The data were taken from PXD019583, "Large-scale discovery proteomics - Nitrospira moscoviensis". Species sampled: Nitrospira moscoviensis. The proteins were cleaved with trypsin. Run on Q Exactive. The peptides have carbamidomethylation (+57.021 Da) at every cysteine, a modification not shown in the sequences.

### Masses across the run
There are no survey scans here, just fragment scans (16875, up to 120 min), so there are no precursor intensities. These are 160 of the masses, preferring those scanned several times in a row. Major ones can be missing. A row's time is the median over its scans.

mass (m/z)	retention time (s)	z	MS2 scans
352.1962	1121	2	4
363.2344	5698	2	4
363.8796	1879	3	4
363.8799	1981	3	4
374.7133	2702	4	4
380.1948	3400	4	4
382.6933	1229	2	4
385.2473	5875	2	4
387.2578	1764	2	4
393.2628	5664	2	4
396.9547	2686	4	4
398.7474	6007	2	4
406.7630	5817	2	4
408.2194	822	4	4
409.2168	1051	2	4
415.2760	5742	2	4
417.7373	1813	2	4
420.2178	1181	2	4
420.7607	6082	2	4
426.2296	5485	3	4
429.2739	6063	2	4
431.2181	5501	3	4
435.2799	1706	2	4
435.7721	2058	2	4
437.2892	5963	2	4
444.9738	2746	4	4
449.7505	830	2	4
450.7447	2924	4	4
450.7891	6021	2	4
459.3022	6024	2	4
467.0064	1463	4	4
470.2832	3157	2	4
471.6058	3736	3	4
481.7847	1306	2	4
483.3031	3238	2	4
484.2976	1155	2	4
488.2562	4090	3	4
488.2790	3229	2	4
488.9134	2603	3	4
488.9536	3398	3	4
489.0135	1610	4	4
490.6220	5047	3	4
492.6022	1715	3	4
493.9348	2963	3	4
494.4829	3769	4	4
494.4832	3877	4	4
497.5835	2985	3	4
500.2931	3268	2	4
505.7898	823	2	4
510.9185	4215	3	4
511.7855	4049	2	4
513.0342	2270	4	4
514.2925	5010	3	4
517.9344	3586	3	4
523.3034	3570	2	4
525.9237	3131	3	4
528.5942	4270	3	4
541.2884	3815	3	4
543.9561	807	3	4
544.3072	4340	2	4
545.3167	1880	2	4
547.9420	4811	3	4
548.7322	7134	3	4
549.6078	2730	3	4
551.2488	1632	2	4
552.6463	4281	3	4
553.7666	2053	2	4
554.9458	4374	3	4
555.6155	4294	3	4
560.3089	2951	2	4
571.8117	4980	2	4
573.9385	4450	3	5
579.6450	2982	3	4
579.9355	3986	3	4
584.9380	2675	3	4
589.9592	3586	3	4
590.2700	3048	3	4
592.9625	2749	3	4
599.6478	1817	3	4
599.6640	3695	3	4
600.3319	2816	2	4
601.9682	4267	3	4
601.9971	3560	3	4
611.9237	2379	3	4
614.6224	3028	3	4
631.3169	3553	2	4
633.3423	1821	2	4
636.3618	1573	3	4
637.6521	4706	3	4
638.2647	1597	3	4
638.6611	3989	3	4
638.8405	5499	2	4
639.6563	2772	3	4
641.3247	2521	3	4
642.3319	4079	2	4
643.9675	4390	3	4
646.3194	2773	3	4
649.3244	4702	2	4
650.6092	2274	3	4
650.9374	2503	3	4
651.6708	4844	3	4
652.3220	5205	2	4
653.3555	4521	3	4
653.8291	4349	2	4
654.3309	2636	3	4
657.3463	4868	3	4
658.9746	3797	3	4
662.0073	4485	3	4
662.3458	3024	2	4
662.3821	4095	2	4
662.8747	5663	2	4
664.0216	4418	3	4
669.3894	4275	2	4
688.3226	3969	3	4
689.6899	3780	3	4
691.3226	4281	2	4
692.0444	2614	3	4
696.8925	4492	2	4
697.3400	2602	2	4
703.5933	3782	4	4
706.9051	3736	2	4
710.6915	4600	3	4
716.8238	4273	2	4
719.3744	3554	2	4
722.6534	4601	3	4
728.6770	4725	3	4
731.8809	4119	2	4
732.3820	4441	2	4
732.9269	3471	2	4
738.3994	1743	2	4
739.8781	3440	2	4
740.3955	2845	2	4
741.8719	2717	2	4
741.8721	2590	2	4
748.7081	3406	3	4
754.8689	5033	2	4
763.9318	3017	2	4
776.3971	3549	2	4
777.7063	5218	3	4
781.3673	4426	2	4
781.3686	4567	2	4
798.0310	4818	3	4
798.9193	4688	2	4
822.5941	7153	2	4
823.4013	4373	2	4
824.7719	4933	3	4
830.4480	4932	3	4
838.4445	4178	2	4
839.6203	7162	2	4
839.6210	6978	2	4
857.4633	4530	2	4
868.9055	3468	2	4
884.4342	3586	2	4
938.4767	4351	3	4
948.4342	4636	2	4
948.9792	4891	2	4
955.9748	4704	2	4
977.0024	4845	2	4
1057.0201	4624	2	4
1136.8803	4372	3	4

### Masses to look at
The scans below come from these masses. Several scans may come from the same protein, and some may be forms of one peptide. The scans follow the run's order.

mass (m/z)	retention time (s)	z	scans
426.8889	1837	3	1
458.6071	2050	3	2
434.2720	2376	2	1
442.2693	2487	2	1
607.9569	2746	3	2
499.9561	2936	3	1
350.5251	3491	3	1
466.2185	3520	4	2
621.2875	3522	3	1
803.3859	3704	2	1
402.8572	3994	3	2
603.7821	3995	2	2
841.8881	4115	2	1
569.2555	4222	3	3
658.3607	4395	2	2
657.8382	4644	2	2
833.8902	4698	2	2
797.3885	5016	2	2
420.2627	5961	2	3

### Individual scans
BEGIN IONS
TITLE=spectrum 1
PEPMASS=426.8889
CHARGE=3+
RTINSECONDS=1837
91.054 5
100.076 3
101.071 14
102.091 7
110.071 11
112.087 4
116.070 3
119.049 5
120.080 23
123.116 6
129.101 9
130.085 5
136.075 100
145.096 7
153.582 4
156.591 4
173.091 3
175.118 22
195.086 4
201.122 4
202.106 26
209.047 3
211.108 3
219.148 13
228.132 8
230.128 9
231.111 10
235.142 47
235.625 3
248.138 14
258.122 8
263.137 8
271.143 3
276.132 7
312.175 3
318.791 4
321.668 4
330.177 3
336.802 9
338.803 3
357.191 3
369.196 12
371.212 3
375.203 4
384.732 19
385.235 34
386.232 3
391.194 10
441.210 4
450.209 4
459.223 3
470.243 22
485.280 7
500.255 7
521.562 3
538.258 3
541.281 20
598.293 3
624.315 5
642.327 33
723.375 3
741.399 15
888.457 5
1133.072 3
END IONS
Candidate peptides: {"YVQFVTATGHR": 0.99}
Assignments: 101.071 = immonium Q | 110.071 = immonium H | 112.087 = immonium R-NH3 | 120.080 = immonium F | 136.075 = immonium Y | 145.096 = int TA-CO | 156.591 = y2(2+) | 173.091 = int TA | 175.118 = y1 | 195.086 = int GH | 201.122 = int VT | 228.132 = int VQ | 235.142 = a2 | 235.625 = y4(2+) | 248.138 = int QF-CO | 263.137 = b2 | 271.143 = y5(2+) | 276.132 = int QF | 312.175 = y2 | 321.668 = y6(2+) | 369.196 = y3 | 391.194 = b3 | 470.243 = y4 | 500.255 = y9-NH3(2+) | 538.258 = b4 | 541.281 = y5 | 624.315 = y6-H2O | 642.327 = y6 | 741.399 = y7 | 888.457 = y8

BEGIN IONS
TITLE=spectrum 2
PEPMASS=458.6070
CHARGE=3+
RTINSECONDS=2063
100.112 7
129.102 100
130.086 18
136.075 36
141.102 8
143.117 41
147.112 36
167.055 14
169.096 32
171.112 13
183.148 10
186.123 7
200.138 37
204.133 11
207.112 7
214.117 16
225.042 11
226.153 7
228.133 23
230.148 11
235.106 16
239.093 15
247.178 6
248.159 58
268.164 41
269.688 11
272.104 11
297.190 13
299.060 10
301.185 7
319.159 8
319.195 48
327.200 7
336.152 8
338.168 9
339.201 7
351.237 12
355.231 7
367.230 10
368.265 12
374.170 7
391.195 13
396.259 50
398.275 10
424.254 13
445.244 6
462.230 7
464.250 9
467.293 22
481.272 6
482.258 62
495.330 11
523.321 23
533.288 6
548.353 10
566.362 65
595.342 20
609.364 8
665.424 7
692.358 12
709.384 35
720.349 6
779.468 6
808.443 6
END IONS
Candidate peptides: {"AVKPAVVNIYATK": 0.99}
Assignments: 129.102 = y1-H2O | 130.086 = y1-NH3 | 136.075 = immonium Y | 141.102 = b3-H2O(2+) | 143.117 = a2 | 147.112 = y1 | 169.096 = int PA | 171.112 = b2 | 186.123 = int VN-CO | 200.138 = int NI-CO | 207.112 = int YA-CO | 214.117 = int VN | 226.153 = int KP | 228.133 = int NI | 230.148 = y2-H2O | 235.106 = int YA | 248.159 = y2 | 268.164 = int PAV | 297.190 = int KPA | 301.185 = y3-H2O | 319.195 = y3 | 327.200 = int VNI | 336.152 = int YAT | 367.230 = int PAVV | 368.265 = a4 | 391.195 = int NIY | 396.259 = b4 | 462.230 = int NIYA | 464.250 = y4-H2O | 467.293 = b5 | 481.272 = y9-NH3(2+) | 482.258 = y4 | 548.353 = b6-H2O | 566.362 = b6 | 595.342 = y5 | 665.424 = b7 | 692.358 = y6-NH3 | 709.384 = y6 | 779.468 = b8

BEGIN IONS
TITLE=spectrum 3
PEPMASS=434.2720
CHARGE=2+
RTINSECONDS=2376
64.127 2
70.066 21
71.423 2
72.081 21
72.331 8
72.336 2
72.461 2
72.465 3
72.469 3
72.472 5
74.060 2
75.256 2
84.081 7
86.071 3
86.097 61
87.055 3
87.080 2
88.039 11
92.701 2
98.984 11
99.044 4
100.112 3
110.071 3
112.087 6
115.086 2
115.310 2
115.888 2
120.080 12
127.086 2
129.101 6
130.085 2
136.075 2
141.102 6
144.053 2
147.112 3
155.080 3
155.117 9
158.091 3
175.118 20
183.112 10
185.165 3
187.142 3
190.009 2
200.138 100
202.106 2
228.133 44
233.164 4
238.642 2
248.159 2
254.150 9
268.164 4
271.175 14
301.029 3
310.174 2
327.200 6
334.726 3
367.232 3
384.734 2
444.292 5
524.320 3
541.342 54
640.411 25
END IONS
Candidate peptides: {"NIVPGVIR": 0.95}
Assignments: 70.066 = immonium P | 72.081 = immonium V | 86.097 = immonium L/I | 87.055 = a1 | 112.087 = immonium R-NH3 | 127.086 = int PG-CO | 155.080 = int PG | 158.091 = y1-NH3 | 175.118 = y1 | 200.138 = a2 | 228.133 = b2 | 254.150 = int VPG | 271.175 = y5(2+) | 310.174 = b3-NH3 | 327.200 = b3 | 367.232 = int IVPG | 444.292 = y4 | 524.320 = y5-NH3 | 541.342 = y5 | 640.411 = y6

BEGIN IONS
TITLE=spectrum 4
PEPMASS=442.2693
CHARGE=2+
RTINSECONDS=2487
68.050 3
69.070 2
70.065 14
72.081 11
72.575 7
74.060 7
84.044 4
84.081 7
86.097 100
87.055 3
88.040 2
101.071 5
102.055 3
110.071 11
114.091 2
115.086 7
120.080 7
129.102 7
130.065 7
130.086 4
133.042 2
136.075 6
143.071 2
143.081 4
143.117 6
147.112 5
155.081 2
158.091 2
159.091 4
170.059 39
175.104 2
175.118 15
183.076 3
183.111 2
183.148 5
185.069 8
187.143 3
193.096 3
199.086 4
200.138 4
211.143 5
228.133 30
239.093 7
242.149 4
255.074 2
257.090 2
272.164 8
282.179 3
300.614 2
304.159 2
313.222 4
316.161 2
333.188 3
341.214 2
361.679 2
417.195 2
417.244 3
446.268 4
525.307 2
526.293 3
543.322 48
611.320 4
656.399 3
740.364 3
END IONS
Candidate peptides: {"GGLIPIASR": 0.99}
Assignments: 70.065 = immonium P | 86.097 = immonium L/I | 87.055 = a2 | 158.091 = y1-NH3 | 175.118 = y1 | 183.148 = int IP-CO | 200.138 = a3 | 211.143 = int IP | 228.133 = b3 | 272.164 = y5(2+) | 282.179 = int PIA | 313.222 = a4 | 316.161 = y3-NH3 | 333.188 = y3 | 341.214 = b4 | 446.268 = y4 | 525.307 = y5-H2O | 526.293 = y5-NH3 | 543.322 = y5 | 656.399 = y6

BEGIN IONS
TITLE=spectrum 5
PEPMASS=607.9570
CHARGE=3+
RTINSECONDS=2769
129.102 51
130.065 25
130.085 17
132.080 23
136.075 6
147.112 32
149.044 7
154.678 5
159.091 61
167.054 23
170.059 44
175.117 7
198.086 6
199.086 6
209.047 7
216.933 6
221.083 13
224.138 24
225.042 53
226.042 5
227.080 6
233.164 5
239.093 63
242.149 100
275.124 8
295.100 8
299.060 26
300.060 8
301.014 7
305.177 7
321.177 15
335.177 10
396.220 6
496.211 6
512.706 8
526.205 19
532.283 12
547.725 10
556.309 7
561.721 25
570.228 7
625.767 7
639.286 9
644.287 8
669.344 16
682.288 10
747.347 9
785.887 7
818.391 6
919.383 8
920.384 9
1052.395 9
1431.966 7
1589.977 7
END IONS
Candidate peptides: unknown

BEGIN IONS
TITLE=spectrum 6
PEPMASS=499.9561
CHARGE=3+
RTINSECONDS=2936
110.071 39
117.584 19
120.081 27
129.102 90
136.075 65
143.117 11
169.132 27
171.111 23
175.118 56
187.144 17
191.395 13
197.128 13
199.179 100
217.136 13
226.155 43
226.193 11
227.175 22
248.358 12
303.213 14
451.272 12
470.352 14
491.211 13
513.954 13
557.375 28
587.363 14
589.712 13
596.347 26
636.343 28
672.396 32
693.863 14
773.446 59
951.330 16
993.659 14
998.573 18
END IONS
Candidate peptides: {"LIGTDPKTDIAVVR": 0.90}
Assignments: 175.118 = y1 | 199.179 = a2 | 227.175 = b2 | 451.272 = y8(2+) | 557.375 = y5 | 636.343 = y12(2+) | 672.396 = y6 | 773.446 = y7 | 998.573 = y9

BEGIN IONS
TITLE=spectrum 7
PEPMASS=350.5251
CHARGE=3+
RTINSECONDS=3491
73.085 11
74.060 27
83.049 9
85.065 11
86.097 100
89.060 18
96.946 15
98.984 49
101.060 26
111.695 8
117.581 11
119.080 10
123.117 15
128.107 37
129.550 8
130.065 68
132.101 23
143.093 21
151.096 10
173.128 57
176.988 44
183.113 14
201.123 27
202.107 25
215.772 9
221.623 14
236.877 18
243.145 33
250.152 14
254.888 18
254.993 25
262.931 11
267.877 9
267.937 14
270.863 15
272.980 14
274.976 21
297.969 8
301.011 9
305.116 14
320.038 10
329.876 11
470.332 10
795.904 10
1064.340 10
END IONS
Candidate peptides: not identified

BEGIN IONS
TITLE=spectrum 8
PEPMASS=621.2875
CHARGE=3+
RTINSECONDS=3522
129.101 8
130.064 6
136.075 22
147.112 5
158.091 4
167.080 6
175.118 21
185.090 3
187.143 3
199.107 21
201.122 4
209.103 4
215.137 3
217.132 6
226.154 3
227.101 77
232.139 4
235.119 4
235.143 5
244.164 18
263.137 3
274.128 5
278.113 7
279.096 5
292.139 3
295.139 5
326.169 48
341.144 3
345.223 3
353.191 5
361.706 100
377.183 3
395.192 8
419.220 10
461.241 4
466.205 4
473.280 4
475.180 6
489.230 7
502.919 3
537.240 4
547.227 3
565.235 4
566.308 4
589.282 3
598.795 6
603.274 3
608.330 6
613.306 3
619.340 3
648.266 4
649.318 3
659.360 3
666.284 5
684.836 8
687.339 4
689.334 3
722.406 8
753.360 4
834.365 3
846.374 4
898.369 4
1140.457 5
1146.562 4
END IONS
Candidate peptides: {"SDGPHATPFDDPFFRR": 0.90}
Assignments: 158.091 = y1-NH3 | 175.118 = y1 | 292.139 = int GPH | 353.191 = y5-NH3(2+) | 361.706 = y5(2+) | 419.220 = y6(2+) | 475.180 = int PFDD | 537.240 = a6 | 547.227 = b6-H2O | 565.235 = b6 | 598.795 = y9(2+) | 608.330 = y4-NH3 | 648.266 = b7-H2O | 649.318 = y10(2+) | 666.284 = b7 | 684.836 = y11(2+) | 722.406 = y5 | 753.360 = y12(2+) | 1140.457 = b11

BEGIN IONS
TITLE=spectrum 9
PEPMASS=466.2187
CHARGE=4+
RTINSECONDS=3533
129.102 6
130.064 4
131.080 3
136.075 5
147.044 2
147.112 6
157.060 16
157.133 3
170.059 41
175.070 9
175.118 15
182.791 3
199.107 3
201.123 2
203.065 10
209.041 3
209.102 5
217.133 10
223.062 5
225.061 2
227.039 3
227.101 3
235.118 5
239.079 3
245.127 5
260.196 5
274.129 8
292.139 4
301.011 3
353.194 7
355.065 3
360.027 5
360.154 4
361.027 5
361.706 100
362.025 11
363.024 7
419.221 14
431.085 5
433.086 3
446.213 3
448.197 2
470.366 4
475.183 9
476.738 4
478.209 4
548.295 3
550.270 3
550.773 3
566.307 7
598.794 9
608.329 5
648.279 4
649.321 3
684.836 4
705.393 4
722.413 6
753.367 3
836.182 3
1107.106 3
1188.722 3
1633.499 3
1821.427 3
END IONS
Same neutral mass as scan 8, at another charge and at about the same time. The peaks in common include scan 8's y1, y5, y5(2+), y6(2+), y9(2+), y10(2+), y11(2+) and y12(2+).
Candidate peptides: {"SDGPHATPFDDPFFRR": 0.99}
Assignments: 175.070 = a2 | 175.118 = y1 | 199.107 = int TP | 203.065 = b2 | 209.102 = int HA | 217.133 = int PF-CO | 235.118 = int PH | 245.127 = int PF | 292.139 = int GPH | 353.194 = y5-NH3(2+) | 360.154 = int PFD | 361.706 = y5(2+) | 419.221 = y6(2+) | 475.183 = int PFDD | 476.738 = y7(2+) | 548.295 = int PFFR | 550.270 = y8(2+) | 550.773 = y8(2+) iso1 | 598.794 = y9(2+) | 608.329 = y4-NH3 | 648.279 = b7-H2O | 649.321 = y10(2+) | 684.836 = y11(2+) | 705.393 = y5-NH3 | 722.413 = y5 | 753.367 = y12(2+)

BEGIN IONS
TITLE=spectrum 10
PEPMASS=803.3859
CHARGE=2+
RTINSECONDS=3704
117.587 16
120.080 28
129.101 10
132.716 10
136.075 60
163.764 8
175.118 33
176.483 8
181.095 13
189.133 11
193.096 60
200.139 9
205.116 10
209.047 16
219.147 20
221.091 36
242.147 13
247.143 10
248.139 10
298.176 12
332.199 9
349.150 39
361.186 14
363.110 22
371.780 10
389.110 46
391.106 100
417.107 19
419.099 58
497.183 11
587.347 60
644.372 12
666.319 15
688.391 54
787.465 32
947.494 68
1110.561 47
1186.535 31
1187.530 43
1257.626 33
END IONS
Candidate peptides: no confident match

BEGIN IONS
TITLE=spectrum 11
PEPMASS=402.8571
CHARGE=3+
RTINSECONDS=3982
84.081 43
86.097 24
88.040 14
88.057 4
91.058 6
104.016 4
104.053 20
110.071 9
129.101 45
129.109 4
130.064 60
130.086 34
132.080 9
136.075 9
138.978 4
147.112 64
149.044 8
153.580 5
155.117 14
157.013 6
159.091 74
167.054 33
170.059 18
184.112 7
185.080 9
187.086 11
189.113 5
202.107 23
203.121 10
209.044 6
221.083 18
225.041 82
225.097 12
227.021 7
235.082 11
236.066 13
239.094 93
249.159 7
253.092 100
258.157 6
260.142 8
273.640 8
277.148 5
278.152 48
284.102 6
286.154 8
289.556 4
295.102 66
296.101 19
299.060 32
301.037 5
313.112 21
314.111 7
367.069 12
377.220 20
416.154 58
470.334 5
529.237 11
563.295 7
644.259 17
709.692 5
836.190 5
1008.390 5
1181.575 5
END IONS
Candidate peptides: {"DHYLDWVMK": 0.99}
Assignments: 84.081 = immonium K-NH3 | 86.097 = immonium L/I | 88.040 = a1 | 104.053 = immonium M | 110.071 = immonium H | 129.101 = y1-H2O | 130.086 = y1-NH3 | 136.075 = immonium Y | 147.112 = y1 | 159.091 = immonium W | 189.113 = y3(2+) | 225.097 = a2 | 235.082 = b2-H2O | 253.092 = b2 | 258.157 = int WV-CO | 260.142 = y2-H2O | 273.640 = y4-NH3(2+) | 278.152 = y2 | 286.154 = int WV | 377.220 = y3 | 416.154 = b3 | 529.237 = b4 | 563.295 = y4 | 644.259 = b5

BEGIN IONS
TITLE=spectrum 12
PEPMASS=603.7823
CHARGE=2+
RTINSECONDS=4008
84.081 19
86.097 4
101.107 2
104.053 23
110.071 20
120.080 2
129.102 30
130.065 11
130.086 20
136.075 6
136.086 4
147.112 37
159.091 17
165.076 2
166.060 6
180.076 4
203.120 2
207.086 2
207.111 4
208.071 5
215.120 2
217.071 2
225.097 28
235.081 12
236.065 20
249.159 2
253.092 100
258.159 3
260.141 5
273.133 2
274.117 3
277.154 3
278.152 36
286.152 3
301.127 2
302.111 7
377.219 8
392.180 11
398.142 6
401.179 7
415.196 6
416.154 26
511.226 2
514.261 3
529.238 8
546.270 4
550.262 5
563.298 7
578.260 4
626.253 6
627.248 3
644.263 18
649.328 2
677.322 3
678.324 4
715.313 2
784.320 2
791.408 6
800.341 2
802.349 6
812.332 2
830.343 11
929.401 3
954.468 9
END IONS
Same neutral mass as scan 11, in a different charge state and at about the same time. Recurring here: scan 11's b2, b3, b4, b5, y1, y2, y3 and y4.
Candidate peptides: {"DHYLDWVMK": 0.99}
Assignments: 84.081 = immonium K-NH3 | 86.097 = immonium L/I | 101.107 = immonium K | 104.053 = immonium M | 110.071 = immonium H | 129.102 = y1-H2O | 130.086 = y1-NH3 | 136.075 = immonium Y | 147.112 = y1 | 159.091 = immonium W | 225.097 = a2 | 235.081 = b2-H2O | 249.159 = int YL-CO | 253.092 = b2 | 258.159 = int WV-CO | 260.141 = y2-H2O | 273.133 = int HY-CO | 274.117 = int DW-CO | 277.154 = int YL | 278.152 = y2 | 286.152 = int WV | 301.127 = int HY | 302.111 = int DW | 377.219 = y3 | 392.180 = int YLD | 398.142 = b3-H2O | 401.179 = int DWV | 415.196 = int LDW | 416.154 = b3 | 511.226 = b4-H2O | 514.261 = int LDWV | 529.238 = b4 | 546.270 = y8(2+) | 563.298 = y4 | 578.260 = int YLDW | 626.253 = b5-H2O | 644.263 = b5 | 678.324 = y5 | 791.408 = y6 | 802.349 = a6 | 812.332 = b6-H2O | 830.343 = b6 | 929.401 = b7 | 954.468 = y7

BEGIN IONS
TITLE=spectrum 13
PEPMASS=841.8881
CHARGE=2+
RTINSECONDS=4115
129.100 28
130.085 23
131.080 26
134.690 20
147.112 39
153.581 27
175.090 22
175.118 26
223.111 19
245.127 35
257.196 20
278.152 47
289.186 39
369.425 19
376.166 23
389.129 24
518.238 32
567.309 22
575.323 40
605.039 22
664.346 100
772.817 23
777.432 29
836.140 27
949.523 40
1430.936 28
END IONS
Candidate peptides: {"GTDDPTM(ox)ATLPFMAAK": 0.90}
Assignments: 129.100 = y1-H2O | 130.085 = y1-NH3 | 131.080 = a2 | 147.112 = y1 | 245.127 = int PF | 289.186 = y3 | 376.166 = int PFM | 389.129 = b4 | 518.238 = int PFMAA | 664.346 = y6 | 777.432 = y7 | 949.523 = y9

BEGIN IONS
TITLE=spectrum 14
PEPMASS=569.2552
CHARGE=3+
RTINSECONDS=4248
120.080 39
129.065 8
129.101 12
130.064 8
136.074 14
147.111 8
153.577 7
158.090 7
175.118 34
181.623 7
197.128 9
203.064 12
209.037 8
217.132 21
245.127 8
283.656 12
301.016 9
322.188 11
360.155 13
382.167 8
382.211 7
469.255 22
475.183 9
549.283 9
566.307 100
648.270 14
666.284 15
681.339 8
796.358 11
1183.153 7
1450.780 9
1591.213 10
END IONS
Against scan 8, this peptide measures about 156.10 Da lighter. Recurring here: that scan's b7 and y1. Moved by the same mass, divided by the ion's charge: scan 8's y5 to 566.307 (y4 here), y5(2+) to 283.656 (y4(2+) here).
Candidate peptides: {"SDGPHATPFDDPFFR": 0.99}
Assignments: 120.080 = immonium F | 158.090 = y1-NH3 | 175.118 = y1 | 203.064 = b2 | 217.132 = int PF-CO | 245.127 = int PF | 283.656 = y4(2+) | 322.188 = y2 | 360.155 = int PFD | 382.167 = b8(2+) | 469.255 = y3 | 475.183 = int PFDD | 549.283 = y4-NH3 | 566.307 = y4 | 648.270 = b7-H2O | 666.284 = b7 | 681.339 = y5 | 796.358 = y6

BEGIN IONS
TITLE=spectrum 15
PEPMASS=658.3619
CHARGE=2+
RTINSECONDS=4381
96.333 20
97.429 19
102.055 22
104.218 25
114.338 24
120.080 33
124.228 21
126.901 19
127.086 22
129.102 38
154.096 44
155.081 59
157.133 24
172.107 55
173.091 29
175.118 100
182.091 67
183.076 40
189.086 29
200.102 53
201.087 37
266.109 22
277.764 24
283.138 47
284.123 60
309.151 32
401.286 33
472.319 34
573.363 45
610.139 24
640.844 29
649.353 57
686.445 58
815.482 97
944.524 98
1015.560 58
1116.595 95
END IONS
Candidate peptides: {"QATAEELTALLR": 0.99}
Assignments: 102.055 = immonium E | 172.107 = a2 | 173.091 = int AT | 175.118 = y1 | 182.091 = b2-H2O | 183.076 = b2-NH3 | 200.102 = b2 | 283.138 = b3-H2O | 284.123 = b3-NH3 | 401.286 = y3 | 472.319 = y4 | 573.363 = y5 | 649.353 = parent-H2O(2+) | 686.445 = y6 | 815.482 = y7 | 944.524 = y8 | 1015.560 = y9 | 1116.595 = y10

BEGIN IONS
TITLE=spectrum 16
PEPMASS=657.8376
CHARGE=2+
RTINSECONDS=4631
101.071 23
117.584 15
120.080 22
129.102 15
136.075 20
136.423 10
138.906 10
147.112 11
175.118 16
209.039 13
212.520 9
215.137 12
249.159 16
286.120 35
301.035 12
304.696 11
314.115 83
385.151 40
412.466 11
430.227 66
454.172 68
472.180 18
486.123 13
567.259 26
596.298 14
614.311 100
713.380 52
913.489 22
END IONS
Candidate peptides: {"CGLASIVPSPGEK": 0.90}
Assignments: 129.102 = y1-H2O | 147.112 = y1 | 430.227 = y4 | 596.298 = y6-H2O | 614.311 = y6 | 713.380 = y7 | 913.489 = y9

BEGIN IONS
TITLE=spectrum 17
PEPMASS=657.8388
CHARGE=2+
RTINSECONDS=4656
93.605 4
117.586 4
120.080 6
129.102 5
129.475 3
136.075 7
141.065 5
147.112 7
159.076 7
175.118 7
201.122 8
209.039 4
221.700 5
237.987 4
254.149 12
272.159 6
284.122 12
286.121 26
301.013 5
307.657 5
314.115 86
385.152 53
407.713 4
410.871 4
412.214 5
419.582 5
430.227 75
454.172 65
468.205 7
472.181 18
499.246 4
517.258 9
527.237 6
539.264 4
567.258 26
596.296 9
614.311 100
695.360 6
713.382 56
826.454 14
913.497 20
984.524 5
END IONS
The same precursor as scan 16 and at about the same time. The peaks in common include scan 16's y1, y4, y6, y7 and y9.
Candidate peptides: {"CGLASIVPSPGEK": 0.99}
Assignments: 129.102 = y1-H2O | 141.065 = int AS-H2O | 147.112 = y1 | 159.076 = int AS | 201.122 = int SI | 254.149 = int LAS-H2O | 272.159 = int LAS | 284.122 = int PGE | 307.657 = y6(2+) | 412.214 = y4-H2O | 430.227 = y4 | 468.205 = int PSPGE | 499.246 = y5-H2O | 517.258 = y5 | 596.296 = y6-H2O | 614.311 = y6 | 695.360 = y7-H2O | 713.382 = y7 | 826.454 = y8 | 913.497 = y9 | 984.524 = y10

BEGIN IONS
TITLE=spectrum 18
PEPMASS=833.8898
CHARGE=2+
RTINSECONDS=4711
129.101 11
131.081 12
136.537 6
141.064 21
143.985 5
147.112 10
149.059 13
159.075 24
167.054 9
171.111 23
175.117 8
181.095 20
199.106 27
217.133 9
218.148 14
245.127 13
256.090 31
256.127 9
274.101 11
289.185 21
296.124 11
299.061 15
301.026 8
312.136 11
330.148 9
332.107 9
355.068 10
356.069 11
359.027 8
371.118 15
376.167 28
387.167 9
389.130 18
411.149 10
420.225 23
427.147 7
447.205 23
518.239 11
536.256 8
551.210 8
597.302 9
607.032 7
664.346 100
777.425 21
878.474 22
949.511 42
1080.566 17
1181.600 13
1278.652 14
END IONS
Compared with scan 13, the neutral mass is about 16.00 Da lighter. The peaks in common include that scan's b4, y1, y3, y6, y7 and y9.
Candidate peptides: {"GTDDPTMATLPFMAAK": 0.99}
Assignments: 129.101 = y1-H2O | 131.081 = a2 | 141.064 = b2-H2O | 147.112 = y1 | 159.075 = b2 | 171.111 = int PT-CO | 181.095 = int PT-H2O | 199.106 = int PT | 217.133 = int PF-CO | 218.148 = y2 | 245.127 = int PF | 256.090 = b3-H2O | 274.101 = b3 | 289.185 = y3 | 312.136 = int PTM-H2O | 330.148 = int PTM | 332.107 = int TDD | 371.118 = b4-H2O | 376.167 = int PFM | 389.130 = b4 | 420.225 = y4 | 447.205 = int PFMA | 518.239 = int PFMAA | 664.346 = y6 | 777.425 = y7 | 878.474 = y8 | 949.511 = y9 | 1181.600 = y11 | 1278.652 = y12

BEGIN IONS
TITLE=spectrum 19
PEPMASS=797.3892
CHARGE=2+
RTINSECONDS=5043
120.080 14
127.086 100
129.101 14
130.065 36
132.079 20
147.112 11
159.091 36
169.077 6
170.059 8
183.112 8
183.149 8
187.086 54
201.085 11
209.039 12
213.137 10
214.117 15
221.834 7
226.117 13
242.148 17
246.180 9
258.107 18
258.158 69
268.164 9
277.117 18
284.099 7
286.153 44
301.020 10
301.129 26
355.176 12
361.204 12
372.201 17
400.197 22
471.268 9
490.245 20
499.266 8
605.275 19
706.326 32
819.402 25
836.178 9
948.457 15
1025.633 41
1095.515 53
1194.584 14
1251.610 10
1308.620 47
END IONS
Candidate peptides: {"VWGGVFELTDEDVK": 0.99}
Assignments: 120.080 = immonium F | 129.101 = y1-H2O | 147.112 = y1 | 159.091 = immonium W | 214.117 = int GGV | 246.180 = y2 | 258.158 = a2 | 277.117 = int FE | 286.153 = b2 | 301.129 = int WGG | 361.204 = y3 | 372.201 = a4 | 400.197 = b4 | 471.268 = a5 | 490.245 = y4 | 499.266 = b5 | 605.275 = y5 | 706.326 = y6 | 819.402 = y7 | 948.457 = y8 | 1095.515 = y9 | 1194.584 = y10 | 1251.610 = y11 | 1308.620 = y12

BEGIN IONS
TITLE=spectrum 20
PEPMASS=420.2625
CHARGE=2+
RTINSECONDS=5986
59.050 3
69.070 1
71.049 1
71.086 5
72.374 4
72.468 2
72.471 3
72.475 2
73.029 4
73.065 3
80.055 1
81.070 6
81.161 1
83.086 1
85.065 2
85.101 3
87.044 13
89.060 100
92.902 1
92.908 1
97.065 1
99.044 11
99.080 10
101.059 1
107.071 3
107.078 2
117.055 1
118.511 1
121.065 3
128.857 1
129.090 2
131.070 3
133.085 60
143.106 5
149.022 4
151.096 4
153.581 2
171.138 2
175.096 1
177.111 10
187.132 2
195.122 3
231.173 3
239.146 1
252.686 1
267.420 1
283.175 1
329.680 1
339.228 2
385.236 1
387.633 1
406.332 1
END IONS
Candidate peptides: unassigned

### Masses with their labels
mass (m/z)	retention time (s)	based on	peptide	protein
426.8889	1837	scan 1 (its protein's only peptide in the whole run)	YVQFVTATGHR	Sulfatase-modifying factor enzyme-like domain-containing protein (A0A0K2GIZ1) (rests on one peptide)
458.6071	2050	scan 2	AVKPAVVNIYATK	Putative periplasmic serine endoprotease DegP-like (A0A0K2GG75)
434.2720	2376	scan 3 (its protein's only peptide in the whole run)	NIVPGVIR	EfeO-type cupredoxin-like domain-containing protein (A0A0K2GH47) (rests on one peptide)
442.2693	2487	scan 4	GGLIPIASR	Outer membrane lipoprotein-sorting protein (A0A0K2GAB4)
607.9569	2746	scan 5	not assigned	-
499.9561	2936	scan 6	LIGTDPKTDIAVVR	Putative periplasmic serine endoprotease DegP-like (A0A0K2GG75)
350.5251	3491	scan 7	not assigned	-
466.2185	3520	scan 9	SDGPHATPFDDPFFRR	Putative periplasmic serine endoprotease DegP-like (A0A0K2GG75)
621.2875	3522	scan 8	SDGPHATPFDDPFFRR	Putative periplasmic serine endoprotease DegP-like (A0A0K2GG75)
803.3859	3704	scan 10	not assigned	-
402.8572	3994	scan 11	DHYLDWVMK	Gamma-glutamylcyclotransferase (A0A0K2GB37)
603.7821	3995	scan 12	DHYLDWVMK	Gamma-glutamylcyclotransferase (A0A0K2GB37)
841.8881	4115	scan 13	GTDDPTM(ox)ATLPFMAAK	Uncharacterized protein (A0A0K2GI95)
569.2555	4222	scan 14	SDGPHATPFDDPFFR	Putative periplasmic serine endoprotease DegP-like (A0A0K2GG75)
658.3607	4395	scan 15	QATAEELTALLR	Outer membrane lipoprotein-sorting protein (A0A0K2GAB4)
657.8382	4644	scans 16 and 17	CGLASIVPSPGEK	Gamma-glutamylcyclotransferase (A0A0K2GB37)
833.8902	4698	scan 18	GTDDPTMATLPFMAAK	Uncharacterized protein (A0A0K2GI95)
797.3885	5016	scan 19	VWGGVFELTDEDVK	Gamma-glutamylcyclotransferase (A0A0K2GB37)
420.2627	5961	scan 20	not assigned	-

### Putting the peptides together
- Scans 2, 6, 8, 9 and 14: 4 peptides of Putative periplasmic serine endoprotease DegP-like (NITMOv2_3472, A0A0K2GG75). These scans cover residues 80-92, 96-111 and 172-185 of its 513 residues.
- Scans 4 and 15: 2 peptides of Outer membrane lipoprotein-sorting protein (NITMOv2_1466, A0A0K2GAB4). These scans cover residues 51-62 and 81-89 of its 294 residues.
- Scans 11, 12, 16, 17 and 19: 3 peptides of Gamma-glutamylcyclotransferase (NITMOv2_1740, A0A0K2GB37). These scans cover residues 46-72 and 118-126 of its 147 residues.